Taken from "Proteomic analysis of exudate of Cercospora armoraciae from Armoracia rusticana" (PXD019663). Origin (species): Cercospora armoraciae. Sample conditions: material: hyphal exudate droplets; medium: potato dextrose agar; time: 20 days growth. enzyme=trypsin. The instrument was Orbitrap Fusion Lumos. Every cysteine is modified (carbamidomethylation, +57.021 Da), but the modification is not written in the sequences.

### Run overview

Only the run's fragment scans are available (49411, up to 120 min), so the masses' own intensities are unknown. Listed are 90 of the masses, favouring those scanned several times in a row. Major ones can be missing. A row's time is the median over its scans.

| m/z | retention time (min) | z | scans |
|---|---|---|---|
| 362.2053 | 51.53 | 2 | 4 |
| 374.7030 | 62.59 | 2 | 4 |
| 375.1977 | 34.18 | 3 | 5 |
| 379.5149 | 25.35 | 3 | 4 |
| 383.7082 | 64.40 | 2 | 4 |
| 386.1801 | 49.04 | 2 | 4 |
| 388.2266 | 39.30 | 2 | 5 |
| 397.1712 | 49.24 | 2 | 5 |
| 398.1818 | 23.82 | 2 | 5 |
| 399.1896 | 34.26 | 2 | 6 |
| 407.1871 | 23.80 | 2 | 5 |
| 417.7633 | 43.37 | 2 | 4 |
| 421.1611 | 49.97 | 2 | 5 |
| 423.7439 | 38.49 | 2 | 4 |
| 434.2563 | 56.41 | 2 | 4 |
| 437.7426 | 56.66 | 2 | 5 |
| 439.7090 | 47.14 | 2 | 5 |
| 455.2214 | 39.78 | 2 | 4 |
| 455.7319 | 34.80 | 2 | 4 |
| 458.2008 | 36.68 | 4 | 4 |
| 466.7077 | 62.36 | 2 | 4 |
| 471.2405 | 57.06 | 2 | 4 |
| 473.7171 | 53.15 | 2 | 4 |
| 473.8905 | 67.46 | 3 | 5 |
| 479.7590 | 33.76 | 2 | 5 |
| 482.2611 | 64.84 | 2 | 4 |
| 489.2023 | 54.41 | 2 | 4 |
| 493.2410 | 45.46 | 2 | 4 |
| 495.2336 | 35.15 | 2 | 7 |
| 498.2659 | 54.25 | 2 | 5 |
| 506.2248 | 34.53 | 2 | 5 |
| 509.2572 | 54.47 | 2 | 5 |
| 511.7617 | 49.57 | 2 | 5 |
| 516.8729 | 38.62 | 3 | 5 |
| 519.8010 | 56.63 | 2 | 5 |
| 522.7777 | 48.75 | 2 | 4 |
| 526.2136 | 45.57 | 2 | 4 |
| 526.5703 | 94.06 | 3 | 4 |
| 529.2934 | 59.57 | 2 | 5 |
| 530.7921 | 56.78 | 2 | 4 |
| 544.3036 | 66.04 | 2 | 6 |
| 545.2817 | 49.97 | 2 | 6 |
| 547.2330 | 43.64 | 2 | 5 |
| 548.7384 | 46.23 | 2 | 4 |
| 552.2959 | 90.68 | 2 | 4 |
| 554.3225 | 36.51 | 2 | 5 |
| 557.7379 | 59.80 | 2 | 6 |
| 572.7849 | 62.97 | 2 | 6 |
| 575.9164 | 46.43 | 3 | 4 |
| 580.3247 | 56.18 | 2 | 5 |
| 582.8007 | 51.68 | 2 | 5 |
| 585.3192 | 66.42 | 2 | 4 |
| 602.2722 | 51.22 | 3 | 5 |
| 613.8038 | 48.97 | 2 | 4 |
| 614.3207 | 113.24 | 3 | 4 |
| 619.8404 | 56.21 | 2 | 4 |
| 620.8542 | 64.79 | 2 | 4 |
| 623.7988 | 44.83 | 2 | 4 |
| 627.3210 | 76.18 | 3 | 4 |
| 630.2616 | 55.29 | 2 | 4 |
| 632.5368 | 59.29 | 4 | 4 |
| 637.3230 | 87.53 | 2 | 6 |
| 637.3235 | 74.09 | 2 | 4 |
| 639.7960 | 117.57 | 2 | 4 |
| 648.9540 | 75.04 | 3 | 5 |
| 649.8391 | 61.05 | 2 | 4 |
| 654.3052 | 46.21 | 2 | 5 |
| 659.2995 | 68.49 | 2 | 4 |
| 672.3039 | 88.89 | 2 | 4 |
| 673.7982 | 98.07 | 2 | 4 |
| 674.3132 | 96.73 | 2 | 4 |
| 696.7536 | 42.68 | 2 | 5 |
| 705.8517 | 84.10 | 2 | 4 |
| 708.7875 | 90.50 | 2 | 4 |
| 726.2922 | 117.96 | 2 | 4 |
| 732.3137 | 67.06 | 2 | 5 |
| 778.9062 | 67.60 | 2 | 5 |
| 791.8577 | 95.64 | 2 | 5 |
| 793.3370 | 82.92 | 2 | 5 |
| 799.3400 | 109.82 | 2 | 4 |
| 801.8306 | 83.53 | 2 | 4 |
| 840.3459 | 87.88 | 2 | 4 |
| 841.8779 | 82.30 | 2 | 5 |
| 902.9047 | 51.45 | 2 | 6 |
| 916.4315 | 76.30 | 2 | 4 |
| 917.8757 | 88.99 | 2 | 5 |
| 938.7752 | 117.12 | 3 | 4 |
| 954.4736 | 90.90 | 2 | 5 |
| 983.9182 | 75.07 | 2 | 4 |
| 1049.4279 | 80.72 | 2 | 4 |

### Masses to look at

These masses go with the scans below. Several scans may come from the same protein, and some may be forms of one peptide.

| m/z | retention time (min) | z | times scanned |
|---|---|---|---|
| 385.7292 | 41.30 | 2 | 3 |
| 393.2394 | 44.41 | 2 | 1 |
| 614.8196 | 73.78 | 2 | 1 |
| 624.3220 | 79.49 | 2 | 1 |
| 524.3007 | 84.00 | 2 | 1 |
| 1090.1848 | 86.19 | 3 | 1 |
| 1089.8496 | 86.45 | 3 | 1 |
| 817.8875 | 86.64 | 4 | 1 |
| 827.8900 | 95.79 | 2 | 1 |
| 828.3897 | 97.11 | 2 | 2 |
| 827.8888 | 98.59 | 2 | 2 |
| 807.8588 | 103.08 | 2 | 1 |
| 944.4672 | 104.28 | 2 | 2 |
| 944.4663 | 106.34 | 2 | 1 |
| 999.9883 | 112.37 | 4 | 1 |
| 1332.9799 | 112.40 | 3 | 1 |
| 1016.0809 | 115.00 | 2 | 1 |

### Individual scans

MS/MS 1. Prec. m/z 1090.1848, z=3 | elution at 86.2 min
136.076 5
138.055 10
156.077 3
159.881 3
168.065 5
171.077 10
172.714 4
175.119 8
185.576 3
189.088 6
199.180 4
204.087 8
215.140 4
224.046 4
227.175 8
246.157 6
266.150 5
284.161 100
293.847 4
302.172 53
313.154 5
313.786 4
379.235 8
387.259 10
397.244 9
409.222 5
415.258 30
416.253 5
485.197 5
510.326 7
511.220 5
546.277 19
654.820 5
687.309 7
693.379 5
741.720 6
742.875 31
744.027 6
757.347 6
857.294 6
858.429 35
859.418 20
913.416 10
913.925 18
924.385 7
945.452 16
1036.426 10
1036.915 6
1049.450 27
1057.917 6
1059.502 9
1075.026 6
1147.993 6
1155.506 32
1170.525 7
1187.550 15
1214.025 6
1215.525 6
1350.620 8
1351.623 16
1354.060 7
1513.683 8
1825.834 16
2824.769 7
Interpreted peaks: 175.12 -> y1 +R; 246.16 -> y2 +A; 409.22 -> y3 +Y; 546.28 -> y4 +H; 858.43 -> y7 +PTN; 945.45 -> y8 +S; 1059.50 -> y9 +N; 1187.55 -> y10 +Q; 1350.62 -> y11 +Y; 1513.68 -> y12 +Y; 757.35 -> y12++; 1825.83 -> y15 +PSQ; 913.42 -> y15++; 1155.51 -> y20++; 189.09 -> b2 +ST; 302.17 -> b3 +L; 415.26 -> b4 +L; 1170.53 -> y10-NH3; 171.08 -> b2-H2O; 284.16 -> b3-H2O; 397.24 -> b4-H2O; 510.33 -> b5-H2O; 387.26 -> a4; 199.18 -> internal-LL-CO; 215.14 -> internal-TL; 227.18 -> internal-LL; 313.15 -> internal-TNP; 485.20 -> internal-PN[Deamidated]GTN; 136.08 -> imm Y; 913.93 -> y15++ M+1; 1351.62 -> y11 M+1
Likeliest peptide: STLLLSNQTPN[Deamidated]GTNPSQYYQNSPTNHYAR selected as M+1 (75%) / STLLLSNQTPNGTN[Deamidated]PSQYYQNSPTNHYAR selected as M+1 (15%)
Protein: GH64 domain-containing protein (CKM354_000303400, A0A9P3FED4, Cercospora kikuchii)

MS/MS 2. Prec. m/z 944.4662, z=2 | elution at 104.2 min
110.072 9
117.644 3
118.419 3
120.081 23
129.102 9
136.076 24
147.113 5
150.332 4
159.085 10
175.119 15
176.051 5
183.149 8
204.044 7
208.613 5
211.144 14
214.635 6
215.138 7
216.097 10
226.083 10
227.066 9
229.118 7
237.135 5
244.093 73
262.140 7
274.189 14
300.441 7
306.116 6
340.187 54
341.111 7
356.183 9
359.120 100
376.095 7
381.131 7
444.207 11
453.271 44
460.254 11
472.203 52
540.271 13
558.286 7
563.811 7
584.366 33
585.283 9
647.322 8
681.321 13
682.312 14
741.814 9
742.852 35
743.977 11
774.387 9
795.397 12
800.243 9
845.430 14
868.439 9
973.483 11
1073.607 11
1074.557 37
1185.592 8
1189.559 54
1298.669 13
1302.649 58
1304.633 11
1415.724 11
Interpreted peaks: 175.12 -> y1 +R; 274.19 -> y2 +V; 460.25 -> y4 +GE; 774.39 -> y6 +QW; 845.43 -> y7 +A; 973.48 -> y8 +Q; 1189.56 -> y10 +DT; 1302.65 -> y11 +I; 1415.72 -> y12 +I; 244.09 -> b2 +NE; 359.12 -> b3 +D; 472.20 -> b4 +L; 585.28 -> b5 +I; 226.08 -> b2-H2O; 227.07 -> b2-NH3; 341.11 -> b3-H2O; 795.40 -> b7-H2O; 216.10 -> a2; 444.21 -> a4; 229.12 -> internal-DL
Likeliest peptide: NEDLIIDTQAQWGEVR selected as M+1 (99%)
Protein: GH64 domain-containing protein (CKM354_000303400, A0A9P3FED4, Cercospora kikuchii)

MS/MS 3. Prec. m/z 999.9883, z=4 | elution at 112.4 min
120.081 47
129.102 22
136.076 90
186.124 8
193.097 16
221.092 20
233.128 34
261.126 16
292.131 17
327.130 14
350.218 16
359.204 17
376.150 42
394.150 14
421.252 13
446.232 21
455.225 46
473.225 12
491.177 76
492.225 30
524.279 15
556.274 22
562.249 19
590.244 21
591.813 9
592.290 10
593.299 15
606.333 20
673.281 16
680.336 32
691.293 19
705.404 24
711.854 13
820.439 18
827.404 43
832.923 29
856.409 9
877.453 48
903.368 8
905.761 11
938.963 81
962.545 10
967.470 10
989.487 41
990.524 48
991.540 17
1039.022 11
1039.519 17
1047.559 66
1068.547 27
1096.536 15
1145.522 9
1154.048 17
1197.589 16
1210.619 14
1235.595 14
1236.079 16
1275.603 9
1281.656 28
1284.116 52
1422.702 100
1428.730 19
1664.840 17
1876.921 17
Interpreted peaks: 359.20 -> y3 +PSR; 446.23 -> y4 +S; 593.30 -> y5 +F; 680.34 -> y6 +S; 827.40 -> y7 +F; 1068.55 -> y10 +GAI; 1197.59 -> y11 +E; 1422.70 -> y13 +PQ; 711.85 -> y13++; 1664.84 -> y16 +GGK; 832.92 -> y16++; 1876.92 -> y18 +PD; 938.96 -> y18++; 989.49 -> y19++ +T; 1039.02 -> y20++ +V; 1096.54 -> y21++ +D; 1154.05 -> y22++ +D; 1284.12 -> y24++ +PY; 856.41 -> y24+++; 350.22 -> b3 +LVH; 421.25 -> b4 +A; 606.33 -> b6 +AN; 705.40 -> b7 +V; 820.44 -> b8 +D; 877.45 -> b9 +G; 1047.56 -> b11 +IG; 524.28 -> b11++; 1210.62 -> b12 +Y; 1281.66 -> b13 +A; 1428.73 -> b14 +F; 1275.60 -> y24-NH3++; 186.12 -> internal-GK; 193.10 -> internal-GY-CO; 221.09 -> internal-GY; 292.13 -> internal-GYA; 327.13 -> internal-PDGG; 376.15 -> internal-PYD; 455.23 -> internal-PDGGK; 491.18 -> internal-PYDD; 590.24 -> internal-PYDDV; 691.29 -> internal-PYDDVT; 120.08 -> imm F; 136.08 -> imm Y; 1039.52 -> y20++ M+1
Likeliest peptide: LVHAANVDGIGYAFPYDDVTPDGGKPQEGAIFSFSPSR selected as M+2 (99%)
Protein: GH64 domain-containing protein (CKM354_000303400, A0A9P3FED4, Cercospora kikuchii)

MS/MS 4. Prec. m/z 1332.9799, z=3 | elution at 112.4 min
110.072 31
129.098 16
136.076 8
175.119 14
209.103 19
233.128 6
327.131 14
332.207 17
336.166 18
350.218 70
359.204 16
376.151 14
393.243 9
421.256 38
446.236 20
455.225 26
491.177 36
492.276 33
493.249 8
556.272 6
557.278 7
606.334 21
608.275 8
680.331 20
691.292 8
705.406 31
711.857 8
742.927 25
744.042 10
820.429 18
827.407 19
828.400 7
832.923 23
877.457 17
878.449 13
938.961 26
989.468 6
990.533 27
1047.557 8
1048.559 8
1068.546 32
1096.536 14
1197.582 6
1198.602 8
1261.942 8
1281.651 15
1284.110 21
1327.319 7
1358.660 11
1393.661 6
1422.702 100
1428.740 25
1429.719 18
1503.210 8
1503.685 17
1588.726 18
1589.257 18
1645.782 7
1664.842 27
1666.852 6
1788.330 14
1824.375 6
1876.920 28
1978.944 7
Interpreted peaks: 175.12 -> y1 +R; 359.20 -> y3 +PS; 446.24 -> y4 +S; 680.33 -> y6 +SF; 827.41 -> y7 +F; 1068.55 -> y10 +GAI; 1197.58 -> y11 +E; 1422.70 -> y13 +PQ; 711.86 -> y13++; 1664.84 -> y16 +GGK; 832.92 -> y16++; 1876.92 -> y18 +PD; 938.96 -> y18++; 1096.54 -> y21++ +DVT; 1284.11 -> y24++ +PYD; 1503.21 -> y28++; 1645.78 -> y31++ +DGI; 350.22 -> b3 +LVH; 421.26 -> b4 +A; 606.33 -> b6 +AN; 705.41 -> b7 +V; 820.43 -> b8 +D; 877.46 -> b9 +G; 990.53 -> b10 +I; 1047.56 -> b11 +G; 1281.65 -> b13 +YA; 1428.74 -> b14 +F; 332.21 -> b3-H2O; 209.10 -> internal-HA; 327.13 -> internal-PDGG; 376.15 -> internal-PYD; 455.23 -> internal-PDGGK; 491.18 -> internal-PYDD; 691.29 -> internal-PYDDVT; 110.07 -> imm H; 136.08 -> imm Y; 1048.56 -> b11 M+1
Likeliest peptide: LVHAANVDGIGYAFPYDDVTPDGGKPQEGAIFSFSPSR selected as M+2 (99%)
Protein: GH64 domain-containing protein (CKM354_000303400, A0A9P3FED4, Cercospora kikuchii)

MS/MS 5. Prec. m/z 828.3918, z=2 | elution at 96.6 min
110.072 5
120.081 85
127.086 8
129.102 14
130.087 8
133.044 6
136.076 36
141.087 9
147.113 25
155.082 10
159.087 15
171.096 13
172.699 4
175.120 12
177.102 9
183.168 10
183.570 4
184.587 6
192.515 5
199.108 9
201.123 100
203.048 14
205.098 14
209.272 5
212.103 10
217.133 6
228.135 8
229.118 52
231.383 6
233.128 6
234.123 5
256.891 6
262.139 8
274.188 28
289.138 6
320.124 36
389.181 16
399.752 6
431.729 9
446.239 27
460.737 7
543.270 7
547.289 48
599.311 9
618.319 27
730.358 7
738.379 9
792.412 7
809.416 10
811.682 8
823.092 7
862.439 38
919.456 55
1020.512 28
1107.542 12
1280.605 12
Interpreted peaks: 147.11 -> y1 +K; 446.24 -> y5; 547.29 -> y6 +T; 618.32 -> y7 +A; 862.44 -> y9 +PF; 431.73 -> y9++; 919.46 -> y10 +G; 1020.51 -> y11 +T; 1107.54 -> y12 +S; 229.12 -> b2 +DI; 129.10 -> y1-H2O; 130.09 -> y1-NH3; 201.12 -> a2; 127.09 -> internal-GP-CO; 155.08 -> internal-GP; 177.10 -> internal-FG-CO; 205.10 -> internal-FG; 320.12 -> internal-FGN[Deamidated]; 120.08 -> imm F
Likeliest peptide: DIFGN[Deamidated]STGPFATGGNAK selected as M+1 (85%)
Protein: GH64 domain-containing protein (CKM354_000303400, A0A9P3FED4, Cercospora kikuchii)

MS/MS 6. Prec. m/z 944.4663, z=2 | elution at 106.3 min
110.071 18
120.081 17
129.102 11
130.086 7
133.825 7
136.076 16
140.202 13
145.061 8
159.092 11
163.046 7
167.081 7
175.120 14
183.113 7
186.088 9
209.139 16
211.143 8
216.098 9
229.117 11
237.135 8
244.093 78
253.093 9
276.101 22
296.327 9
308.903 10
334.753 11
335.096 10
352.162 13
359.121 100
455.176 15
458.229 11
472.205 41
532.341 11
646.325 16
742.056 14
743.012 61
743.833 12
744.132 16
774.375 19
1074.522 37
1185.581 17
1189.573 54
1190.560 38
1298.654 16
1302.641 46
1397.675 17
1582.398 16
Interpreted peaks: 175.12 -> y1 +R; 646.33 -> y5; 774.38 -> y6 +Q; 1074.52 -> y9 +TQA; 1189.57 -> y10 +D; 1302.64 -> y11 +I; 244.09 -> b2 +NE; 359.12 -> b3 +D; 472.21 -> b4 +L; 455.18 -> b4-NH3; 216.10 -> a2; 229.12 -> internal-DL; 458.23 -> internal-IDTQ; 159.09 -> imm W
Likeliest peptide: NEDLIIDTQAQWGEVR selected as M+1 (99%)
Protein: GH64 domain-containing protein (CKM354_000303400, A0A9P3FED4, Cercospora kikuchii)

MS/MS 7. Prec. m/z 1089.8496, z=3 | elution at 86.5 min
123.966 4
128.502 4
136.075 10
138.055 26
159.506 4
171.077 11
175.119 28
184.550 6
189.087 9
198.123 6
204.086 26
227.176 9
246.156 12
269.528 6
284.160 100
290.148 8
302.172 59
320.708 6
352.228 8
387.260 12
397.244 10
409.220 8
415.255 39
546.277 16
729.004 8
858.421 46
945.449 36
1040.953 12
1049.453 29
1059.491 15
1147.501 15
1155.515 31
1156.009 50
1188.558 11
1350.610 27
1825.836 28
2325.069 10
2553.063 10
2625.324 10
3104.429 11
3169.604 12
Interpreted peaks: 175.12 -> y1 +R; 246.16 -> y2 +A; 409.22 -> y3 +Y; 546.28 -> y4 +H; 858.42 -> y7 +PTN; 945.45 -> y8 +S; 1059.49 -> y9 +N; 1350.61 -> y11 +YQ; 1825.84 -> y15; 1155.52 -> y20++; 189.09 -> b2 +ST; 302.17 -> b3 +L; 415.26 -> b4 +L; 1040.95 -> y18-NH3++; 171.08 -> b2-H2O; 284.16 -> b3-H2O; 397.24 -> b4-H2O; 387.26 -> a4; 227.18 -> internal-LL; 136.08 -> imm Y; 1156.01 -> y20++ M+1
Likeliest peptide: STLLLSNQTPN[Deamidated]GTNPSQYYQNSPTNHYAR (85%)
Protein: GH64 domain-containing protein (CKM354_000303400, A0A9P3FED4, Cercospora kikuchii)

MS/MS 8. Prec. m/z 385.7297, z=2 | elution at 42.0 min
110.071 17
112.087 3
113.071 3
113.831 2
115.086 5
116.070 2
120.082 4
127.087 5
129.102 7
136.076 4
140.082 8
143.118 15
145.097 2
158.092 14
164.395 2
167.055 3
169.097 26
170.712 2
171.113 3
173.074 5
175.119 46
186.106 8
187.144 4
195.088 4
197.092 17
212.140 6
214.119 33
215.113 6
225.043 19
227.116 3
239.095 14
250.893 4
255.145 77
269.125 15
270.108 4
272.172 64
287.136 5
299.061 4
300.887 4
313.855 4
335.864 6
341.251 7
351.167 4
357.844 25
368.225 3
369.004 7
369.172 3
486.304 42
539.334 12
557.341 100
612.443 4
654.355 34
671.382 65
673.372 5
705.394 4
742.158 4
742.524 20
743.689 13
Interpreted peaks: 175.12 -> y1 +R; 272.17 -> y2 +P; 486.30 -> y4 +TI; 557.34 -> y5 +A; 671.38 -> y6 +N; 214.12 -> b2 +VN; 158.09 -> y1-NH3; 255.15 -> y2-NH3; 539.33 -> y5-H2O; 654.36 -> y6-NH3; 197.09 -> b2-NH3; 269.13 -> internal-NAT-H2O; 287.14 -> internal-NAT; 112.09 -> imm R-NH3
Likeliest peptide: VNATIPR (95%)
Protein: GH64 domain-containing protein (CKM354_000303400, A0A9P3FED4, Cercospora kikuchii)

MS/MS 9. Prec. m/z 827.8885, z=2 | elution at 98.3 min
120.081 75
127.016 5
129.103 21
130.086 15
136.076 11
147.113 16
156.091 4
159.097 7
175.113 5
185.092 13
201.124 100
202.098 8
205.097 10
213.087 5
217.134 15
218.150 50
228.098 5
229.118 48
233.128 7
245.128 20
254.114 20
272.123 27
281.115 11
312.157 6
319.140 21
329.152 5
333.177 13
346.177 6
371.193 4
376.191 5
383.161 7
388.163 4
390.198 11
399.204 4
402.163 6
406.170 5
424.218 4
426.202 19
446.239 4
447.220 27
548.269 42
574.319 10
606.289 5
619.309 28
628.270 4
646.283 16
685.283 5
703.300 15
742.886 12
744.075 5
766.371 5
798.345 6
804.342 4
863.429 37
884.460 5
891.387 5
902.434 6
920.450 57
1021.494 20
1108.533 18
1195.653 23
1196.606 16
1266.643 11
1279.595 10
Interpreted peaks: 147.11 -> y1 +K; 218.15 -> y2 +A; 333.18 -> y3 +N[Deamidated]; 390.20 -> y4 +G; 447.22 -> y5 +G; 548.27 -> y6 +T; 619.31 -> y7 +A; 766.37 -> y8 +F; 863.43 -> y9 +P; 920.45 -> y10 +G; 1021.49 -> y11 +T; 1108.53 -> y12 +S; 1279.60 -> y14 +GN; 229.12 -> b2 +DI; 376.19 -> b3 +F; 129.10 -> y1-H2O; 130.09 -> y1-NH3; 902.43 -> y10-H2O; 201.12 -> a2; 205.10 -> internal-FG; 217.13 -> internal-PF-CO; 245.13 -> internal-PF; 319.14 -> internal-FGN; 406.17 -> internal-FGNS; 120.08 -> imm F
Likeliest peptide: DIFGNSTGPFATGGN[Deamidated]AK (99%)
Protein: GH64 domain-containing protein (CKM354_000303400, A0A9P3FED4, Cercospora kikuchii)

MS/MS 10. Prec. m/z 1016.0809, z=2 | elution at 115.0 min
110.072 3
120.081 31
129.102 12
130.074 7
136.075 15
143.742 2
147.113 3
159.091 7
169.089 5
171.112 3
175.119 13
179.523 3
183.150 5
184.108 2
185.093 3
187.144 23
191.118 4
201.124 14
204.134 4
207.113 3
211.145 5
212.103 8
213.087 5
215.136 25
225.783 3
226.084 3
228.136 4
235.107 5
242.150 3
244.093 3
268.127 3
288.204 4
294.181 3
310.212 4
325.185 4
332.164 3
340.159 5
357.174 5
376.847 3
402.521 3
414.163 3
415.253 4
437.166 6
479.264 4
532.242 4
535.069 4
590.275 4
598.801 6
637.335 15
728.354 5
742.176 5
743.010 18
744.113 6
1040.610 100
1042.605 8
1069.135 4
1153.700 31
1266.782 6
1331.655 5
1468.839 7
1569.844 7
Interpreted peaks: 175.12 -> y1 +R; 288.20 -> y2 +L; 1040.61 -> y10; 1153.70 -> y11 +L; 1266.78 -> y12 +I; 1468.84 -> y14 +SD; 215.14 -> b2 +TL; 415.25 -> b4 +LS; 310.21 -> b3-H2O; 187.14 -> a2; 171.11 -> internal-GL; 183.15 -> internal-LP-CO; 201.12 -> internal-LS; 207.11 -> internal-SF-CO; 211.15 -> internal-LP; 235.11 -> internal-SF; 437.17 -> internal-SFSD; 120.08 -> imm F
Likeliest peptide: TLLSFSDILPTGLEVGVLR selected as M+1 (90%)
Protein: Uncharacterized protein (CKM354_000721000, A0A9P3CKR1, Cercospora kikuchii)

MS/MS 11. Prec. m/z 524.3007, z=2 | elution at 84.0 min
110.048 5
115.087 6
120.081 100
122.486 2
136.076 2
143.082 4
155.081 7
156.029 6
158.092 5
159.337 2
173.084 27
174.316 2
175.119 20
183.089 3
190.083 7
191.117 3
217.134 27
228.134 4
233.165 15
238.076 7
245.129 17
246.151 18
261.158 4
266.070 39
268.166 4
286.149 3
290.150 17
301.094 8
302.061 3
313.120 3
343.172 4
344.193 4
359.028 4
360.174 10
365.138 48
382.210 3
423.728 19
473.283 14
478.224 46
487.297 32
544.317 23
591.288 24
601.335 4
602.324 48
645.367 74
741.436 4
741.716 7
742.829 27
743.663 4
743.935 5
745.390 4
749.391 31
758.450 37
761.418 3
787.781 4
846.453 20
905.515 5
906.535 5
Interpreted peaks: 175.12 -> y1 +R; 473.28 -> y4 +LNA; 544.32 -> y5 +A; 645.37 -> y6 +T; 758.45 -> y7 +L; 905.52 -> y8 +F; 143.08 -> b2 +AA; 290.15 -> b3 +F; 158.09 -> y1-NH3; 343.17 -> y3-NH3; 115.09 -> a2; 120.08 -> imm F
Likeliest peptide: AAFLTALNAR (99%)
Protein: Glucoamylase (CB0940_04682, A0A2G5HM21, Cercospora beticola)

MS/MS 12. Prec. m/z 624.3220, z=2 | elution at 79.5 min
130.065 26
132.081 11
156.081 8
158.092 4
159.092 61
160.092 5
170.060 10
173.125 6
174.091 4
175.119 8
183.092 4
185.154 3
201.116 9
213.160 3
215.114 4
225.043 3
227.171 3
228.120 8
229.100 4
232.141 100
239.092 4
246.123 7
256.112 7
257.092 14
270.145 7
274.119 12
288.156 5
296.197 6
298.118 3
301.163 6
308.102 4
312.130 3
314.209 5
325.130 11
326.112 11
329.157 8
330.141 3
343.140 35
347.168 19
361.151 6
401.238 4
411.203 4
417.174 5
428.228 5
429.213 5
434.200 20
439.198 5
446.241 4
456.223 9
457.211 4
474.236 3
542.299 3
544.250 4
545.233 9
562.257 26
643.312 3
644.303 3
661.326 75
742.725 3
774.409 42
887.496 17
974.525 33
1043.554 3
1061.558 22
Interpreted peaks: 175.12 -> y1 +R; 232.14 -> y2 +G; 347.17 -> y3 +N[Deamidated]; 434.20 -> y4 +S; 562.26 -> y5 +Q; 661.33 -> y6 +V; 774.41 -> y7 +I; 887.50 -> y8 +L; 974.53 -> y9 +S; 1061.56 -> y10 +S; 274.12 -> b2 +WS; 361.15 -> b3 +S; 474.24 -> b4 +L; 158.09 -> y1-NH3; 215.11 -> y2-NH3; 329.16 -> y3-H2O; 330.14 -> y3-NH3; 417.17 -> y4-NH3; 544.25 -> y5-H2O; 545.23 -> y5-NH3; 643.31 -> y6-H2O; 644.30 -> y6-NH3; 1043.55 -> y10-H2O; 343.14 -> b3-H2O; 456.22 -> b4-H2O; 246.12 -> a2; 446.24 -> a4; 213.16 -> internal-IV; 270.15 -> internal-SSL-H2O; 288.16 -> internal-SSL; 296.20 -> internal-SLI-H2O; 314.21 -> internal-SLI; 401.24 -> internal-SSLI; 159.09 -> imm W
Likeliest peptide: WSSLIVQSN[Deamidated]GR (99%)
Protein: GH64 domain-containing protein (CKM354_000303400, A0A9P3FED4, Cercospora kikuchii)

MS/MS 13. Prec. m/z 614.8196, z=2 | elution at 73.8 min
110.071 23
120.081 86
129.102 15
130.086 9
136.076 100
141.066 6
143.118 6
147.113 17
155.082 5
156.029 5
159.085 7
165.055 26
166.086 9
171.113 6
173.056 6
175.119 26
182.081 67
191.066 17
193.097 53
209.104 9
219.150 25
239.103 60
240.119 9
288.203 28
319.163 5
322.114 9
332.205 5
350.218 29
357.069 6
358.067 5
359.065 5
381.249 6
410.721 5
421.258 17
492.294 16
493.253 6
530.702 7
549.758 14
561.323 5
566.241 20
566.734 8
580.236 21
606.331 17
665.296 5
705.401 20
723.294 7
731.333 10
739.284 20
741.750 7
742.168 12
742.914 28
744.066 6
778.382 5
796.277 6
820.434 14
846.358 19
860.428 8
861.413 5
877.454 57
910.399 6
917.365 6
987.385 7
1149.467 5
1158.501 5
Interpreted peaks: 182.08 -> y1 +Y; 239.10 -> y2 +G; 350.22 -> b3 +LVH; 421.26 -> b4 +A; 492.29 -> b5 +A; 606.33 -> b6 +N; 705.40 -> b7 +V; 820.43 -> b8 +D; 410.72 -> b8++; 877.45 -> b9 +G; 861.41 -> y9-H2O; 549.76 -> y11-NH3++; 332.21 -> b3-H2O; 860.43 -> b9-NH3; 143.12 -> internal-GI-CO; 171.11 -> internal-GI; 173.06 -> internal-DG; 209.10 -> internal-HA; 110.07 -> imm H; 136.08 -> imm Y
Likeliest peptide: LVHAANVDGIGY (99%)
Protein: GH64 domain-containing protein (CKM354_000303400, A0A9P3FED4, Cercospora kikuchii)

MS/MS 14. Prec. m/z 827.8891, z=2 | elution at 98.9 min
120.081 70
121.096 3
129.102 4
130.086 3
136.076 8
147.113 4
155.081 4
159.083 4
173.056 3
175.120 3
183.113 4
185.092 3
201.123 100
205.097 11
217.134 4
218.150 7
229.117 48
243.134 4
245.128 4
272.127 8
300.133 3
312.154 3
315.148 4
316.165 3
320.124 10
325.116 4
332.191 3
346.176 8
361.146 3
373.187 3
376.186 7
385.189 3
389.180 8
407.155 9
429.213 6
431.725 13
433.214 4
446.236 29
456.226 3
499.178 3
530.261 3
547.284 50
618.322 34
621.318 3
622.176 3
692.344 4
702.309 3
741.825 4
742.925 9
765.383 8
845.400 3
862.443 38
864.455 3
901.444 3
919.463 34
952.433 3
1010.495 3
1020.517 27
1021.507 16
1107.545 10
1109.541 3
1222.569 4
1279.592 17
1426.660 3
Same precursor as scan 9. A modification may sit on another residue here, which would move the fragments between the two sites. The peaks in common include scan 9's b2, b3, y1, y2 and y14.
Interpreted peaks: 147.11 -> y1 +K; 218.15 -> y2 +A; 332.19 -> y3 +N; 446.24 -> y5 +GG; 547.28 -> y6 +T; 618.32 -> y7 +A; 765.38 -> y8 +F; 862.44 -> y9 +P; 431.73 -> y9++; 919.46 -> y10 +G; 1020.52 -> y11 +T; 1107.55 -> y12 +S; 1222.57 -> y13 +N[Deamidated]; 1279.59 -> y14 +G; 1426.66 -> y15 +F; 229.12 -> b2 +DI; 376.19 -> b3 +F; 129.10 -> y1-H2O; 130.09 -> y1-NH3; 429.21 -> y5-NH3; 530.26 -> y6-NH3; 201.12 -> a2; 155.08 -> internal-GP; 173.06 -> internal-GN[Deamidated]; 205.10 -> internal-FG; 217.13 -> internal-PF-CO; 245.13 -> internal-PF; 300.13 -> internal-GGNA; 316.17 -> internal-PFA; 320.12 -> internal-FGN[Deamidated]; 373.19 -> internal-GPFA; 407.16 -> internal-FGN[Deamidated]S; 120.08 -> imm F
Likeliest peptide: DIFGN[Deamidated]STGPFATGGNAK (99%)
Protein: GH64 domain-containing protein (CKM354_000303400, A0A9P3FED4, Cercospora kikuchii)

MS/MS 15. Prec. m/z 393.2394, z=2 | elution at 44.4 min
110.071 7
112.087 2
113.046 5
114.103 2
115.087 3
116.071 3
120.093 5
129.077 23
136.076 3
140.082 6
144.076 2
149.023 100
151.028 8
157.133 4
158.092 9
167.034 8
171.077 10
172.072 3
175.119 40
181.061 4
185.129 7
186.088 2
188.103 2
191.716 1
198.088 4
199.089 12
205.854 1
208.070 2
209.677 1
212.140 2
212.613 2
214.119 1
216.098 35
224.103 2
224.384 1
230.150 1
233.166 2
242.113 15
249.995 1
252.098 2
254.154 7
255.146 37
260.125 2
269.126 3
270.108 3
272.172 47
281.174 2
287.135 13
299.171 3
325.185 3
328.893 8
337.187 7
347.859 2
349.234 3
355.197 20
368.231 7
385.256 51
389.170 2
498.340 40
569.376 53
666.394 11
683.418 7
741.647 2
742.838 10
Interpreted peaks: 175.12 -> y1 +R; 272.17 -> y2 +P; 385.26 -> y3 +I; 498.34 -> y4 +L; 569.38 -> y5 +A; 683.42 -> y6 +N; 216.10 -> b2 +TN; 287.14 -> b3 +A; 158.09 -> y1-NH3; 255.15 -> y2-NH3; 368.23 -> y3-NH3; 666.39 -> y6-NH3; 198.09 -> b2-H2O; 269.13 -> b3-H2O; 270.11 -> b3-NH3; 188.10 -> a2; 157.13 -> internal-AL-CO; 185.13 -> internal-AL; 186.09 -> internal-NA; 299.17 -> internal-NAL; 112.09 -> imm R-NH3
Likeliest peptide: TNALIPR selected as M+1 (50%) / TNAIIPR selected as M+1 (50%)
Mass alone cannot separate the I and L versions.
Protein: GH64 domain-containing protein (CKM354_000303400, A0A9P3FED4, Cercospora kikuchii)

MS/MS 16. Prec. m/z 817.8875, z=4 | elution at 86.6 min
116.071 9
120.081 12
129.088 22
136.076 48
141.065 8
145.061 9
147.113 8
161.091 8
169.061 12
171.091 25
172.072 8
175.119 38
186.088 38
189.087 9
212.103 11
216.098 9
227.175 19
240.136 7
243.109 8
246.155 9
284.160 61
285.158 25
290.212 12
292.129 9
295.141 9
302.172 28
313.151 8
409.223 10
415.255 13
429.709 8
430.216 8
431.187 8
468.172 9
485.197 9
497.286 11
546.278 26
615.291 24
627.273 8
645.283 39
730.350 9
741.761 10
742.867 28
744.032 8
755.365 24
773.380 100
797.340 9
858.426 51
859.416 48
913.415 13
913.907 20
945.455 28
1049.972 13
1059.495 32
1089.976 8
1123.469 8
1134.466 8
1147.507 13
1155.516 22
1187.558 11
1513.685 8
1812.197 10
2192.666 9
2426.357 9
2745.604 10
Interpreted peaks: 175.12 -> y1 +R; 246.16 -> y2 +A; 409.22 -> y3 +Y; 546.28 -> y4 +H; 858.43 -> y7 +PTN; 429.71 -> y7++; 945.46 -> y8 +S; 1059.50 -> y9 +N; 1187.56 -> y10 +Q; 1513.69 -> y12 +YY; 913.42 -> y15++ +PSQ; 1049.97 -> y18++ +GTN[Deamidated]; 1155.52 -> y20++ +PN; 189.09 -> b2 +ST; 302.17 -> b3 +L; 415.26 -> b4 +L; 284.16 -> b3-H2O; 161.09 -> a2; 295.14 -> internal-TPN-H2O; 313.15 -> internal-TPN; 431.19 -> internal-SNQT; 485.20 -> internal-PNGTN[Deamidated]; 136.08 -> imm Y
Likeliest peptide: STLLLSNQTPNGTN[Deamidated]PSQYYQNSPTNHYAR selected as M+1 (50%) / STLLLSNQTPN[Deamidated]GTNPSQYYQNSPTNHYAR selected as M+1 (25%) / STLLLSNQTPNGTNPSQ[Deamidated]YYQNSPTNHYAR selected as M+1 (15%)
Protein: GH64 domain-containing protein (CKM354_000303400, A0A9P3FED4, Cercospora kikuchii)

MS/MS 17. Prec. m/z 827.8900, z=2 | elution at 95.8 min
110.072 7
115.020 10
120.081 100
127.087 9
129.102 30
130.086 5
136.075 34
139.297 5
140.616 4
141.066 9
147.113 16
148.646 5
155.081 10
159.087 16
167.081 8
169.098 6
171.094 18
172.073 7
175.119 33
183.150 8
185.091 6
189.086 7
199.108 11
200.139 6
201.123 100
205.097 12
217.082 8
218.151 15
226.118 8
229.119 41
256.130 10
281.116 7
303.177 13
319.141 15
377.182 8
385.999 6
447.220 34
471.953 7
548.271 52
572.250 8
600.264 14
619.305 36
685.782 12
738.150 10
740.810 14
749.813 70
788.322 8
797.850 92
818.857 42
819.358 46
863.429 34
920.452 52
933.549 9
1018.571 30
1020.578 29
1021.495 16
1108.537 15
The same precursor as scan 14, but 3 min earlier. A modification may sit on another residue here, which would move the fragments between the two sites. Shared peaks include scan 14's b2, y1 and y2.
Interpreted peaks: 147.11 -> y1 +K; 218.15 -> y2 +A; 447.22 -> y5 +GGN[Deamidated]; 548.27 -> y6 +T; 619.31 -> y7 +A; 863.43 -> y9 +PF; 920.45 -> y10 +G; 1021.50 -> y11 +T; 1108.54 -> y12 +S; 229.12 -> b2 +DI; 129.10 -> y1-H2O; 130.09 -> y1-NH3; 200.14 -> y2-H2O; 201.12 -> a2; 127.09 -> internal-GP-CO; 155.08 -> internal-GP; 172.07 -> internal-GN; 189.09 -> internal-ST; 205.10 -> internal-FG; 256.13 -> internal-TGP; 319.14 -> internal-FGN; 377.18 -> internal-FATG; 120.08 -> imm F
Likeliest peptide: DIFGNSTGPFATGGN[Deamidated]AK (98%)
Protein: GH64 domain-containing protein (CKM354_000303400, A0A9P3FED4, Cercospora kikuchii)

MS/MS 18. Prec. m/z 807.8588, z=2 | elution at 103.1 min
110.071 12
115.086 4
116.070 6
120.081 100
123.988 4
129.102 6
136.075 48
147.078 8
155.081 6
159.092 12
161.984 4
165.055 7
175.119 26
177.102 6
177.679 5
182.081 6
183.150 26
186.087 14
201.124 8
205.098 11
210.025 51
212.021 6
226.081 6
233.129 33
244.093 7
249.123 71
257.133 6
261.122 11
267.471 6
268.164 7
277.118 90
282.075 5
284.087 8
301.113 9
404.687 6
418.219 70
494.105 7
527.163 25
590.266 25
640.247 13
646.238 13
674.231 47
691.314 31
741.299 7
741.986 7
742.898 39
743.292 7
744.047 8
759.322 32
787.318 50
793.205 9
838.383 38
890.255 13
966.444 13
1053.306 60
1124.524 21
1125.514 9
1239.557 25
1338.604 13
Interpreted peaks: 175.12 -> y1 +R; 418.22 -> y3 +WG; 590.27 -> y5 +GD; 691.31 -> y6 +T; 838.38 -> y7 +F; 966.44 -> y8 +Q; 1338.60 -> y12; 277.12 -> b2 +FE; 759.32 -> b7-H2O; 249.12 -> a2; 120.08 -> imm F; 159.09 -> imm W
Likeliest peptide: FEVDGTQFTGDWGR (99%)
Protein: Glucoamylase (CB0940_04682, A0A2G5HM21, Cercospora beticola)

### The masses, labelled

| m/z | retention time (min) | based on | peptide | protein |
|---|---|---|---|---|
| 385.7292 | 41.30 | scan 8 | VNATIPR | GH64 domain-containing protein (A0A9P3FED4) |
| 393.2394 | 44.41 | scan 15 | TNALIPR selected as M+1 (I or L uncertain) | GH64 domain-containing protein (A0A9P3FED4) |
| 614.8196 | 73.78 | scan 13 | LVHAANVDGIGY | GH64 domain-containing protein (A0A9P3FED4) |
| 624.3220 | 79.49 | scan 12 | WSSLIVQSN[Deamidated]GR | GH64 domain-containing protein (A0A9P3FED4) |
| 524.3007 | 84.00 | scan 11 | AAFLTALNAR | Glucoamylase (A0A2G5HM21) |
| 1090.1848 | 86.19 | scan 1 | STLLLSNQTPN[Deamidated]GTNPSQYYQNSPTNHYAR selected as M+1 (uncertain) | GH64 domain-containing protein (A0A9P3FED4) |
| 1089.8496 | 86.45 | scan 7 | STLLLSNQTPN[Deamidated]GTNPSQYYQNSPTNHYAR | GH64 domain-containing protein (A0A9P3FED4) |
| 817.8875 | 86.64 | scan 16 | STLLLSNQTPNGTN[Deamidated]PSQYYQNSPTNHYAR selected as M+1 (uncertain) | GH64 domain-containing protein (A0A9P3FED4) |
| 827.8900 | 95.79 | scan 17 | DIFGNSTGPFATGGN[Deamidated]AK | GH64 domain-containing protein (A0A9P3FED4) |
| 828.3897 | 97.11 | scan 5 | DIFGN[Deamidated]STGPFATGGNAK selected as M+1 | GH64 domain-containing protein (A0A9P3FED4) |
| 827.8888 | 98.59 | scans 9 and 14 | DIFGN[Deamidated]STGPFATGGNAK | GH64 domain-containing protein (A0A9P3FED4) |
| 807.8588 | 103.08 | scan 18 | FEVDGTQFTGDWGR | Glucoamylase (A0A2G5HM21) |
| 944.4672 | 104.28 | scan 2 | NEDLIIDTQAQWGEVR selected as M+1 | GH64 domain-containing protein (A0A9P3FED4) |
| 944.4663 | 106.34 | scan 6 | NEDLIIDTQAQWGEVR selected as M+1 | GH64 domain-containing protein (A0A9P3FED4) |
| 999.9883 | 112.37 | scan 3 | LVHAANVDGIGYAFPYDDVTPDGGKPQEGAIFSFSPSR selected as M+2 | GH64 domain-containing protein (A0A9P3FED4) |
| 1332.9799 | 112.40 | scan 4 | LVHAANVDGIGYAFPYDDVTPDGGKPQEGAIFSFSPSR selected as M+2 | GH64 domain-containing protein (A0A9P3FED4) |
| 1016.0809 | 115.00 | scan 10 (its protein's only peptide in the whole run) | TLLSFSDILPTGLEVGVLR selected as M+1 | Uncharacterized protein (A0A9P3CKR1) (rests on one peptide) |

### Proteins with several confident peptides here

- Scans 1, 2, 3, 4, 5, 6, 7, 8, 9, 12, 13, 14, 15, 16 and 17: 8 peptides of GH64 domain-containing protein (CKM354_000303400, A0A9P3FED4, Cercospora kikuchii). These scans cover residues 153-159, 267-277, 312-327, 351-374 and 382-448 of its 460 residues.
- Scans 11 and 18: 2 peptides of Glucoamylase (CB0940_04682, A0A2G5HM21, Cercospora beticola). These scans cover residues 136-149 and 447-456 of its 612 residues.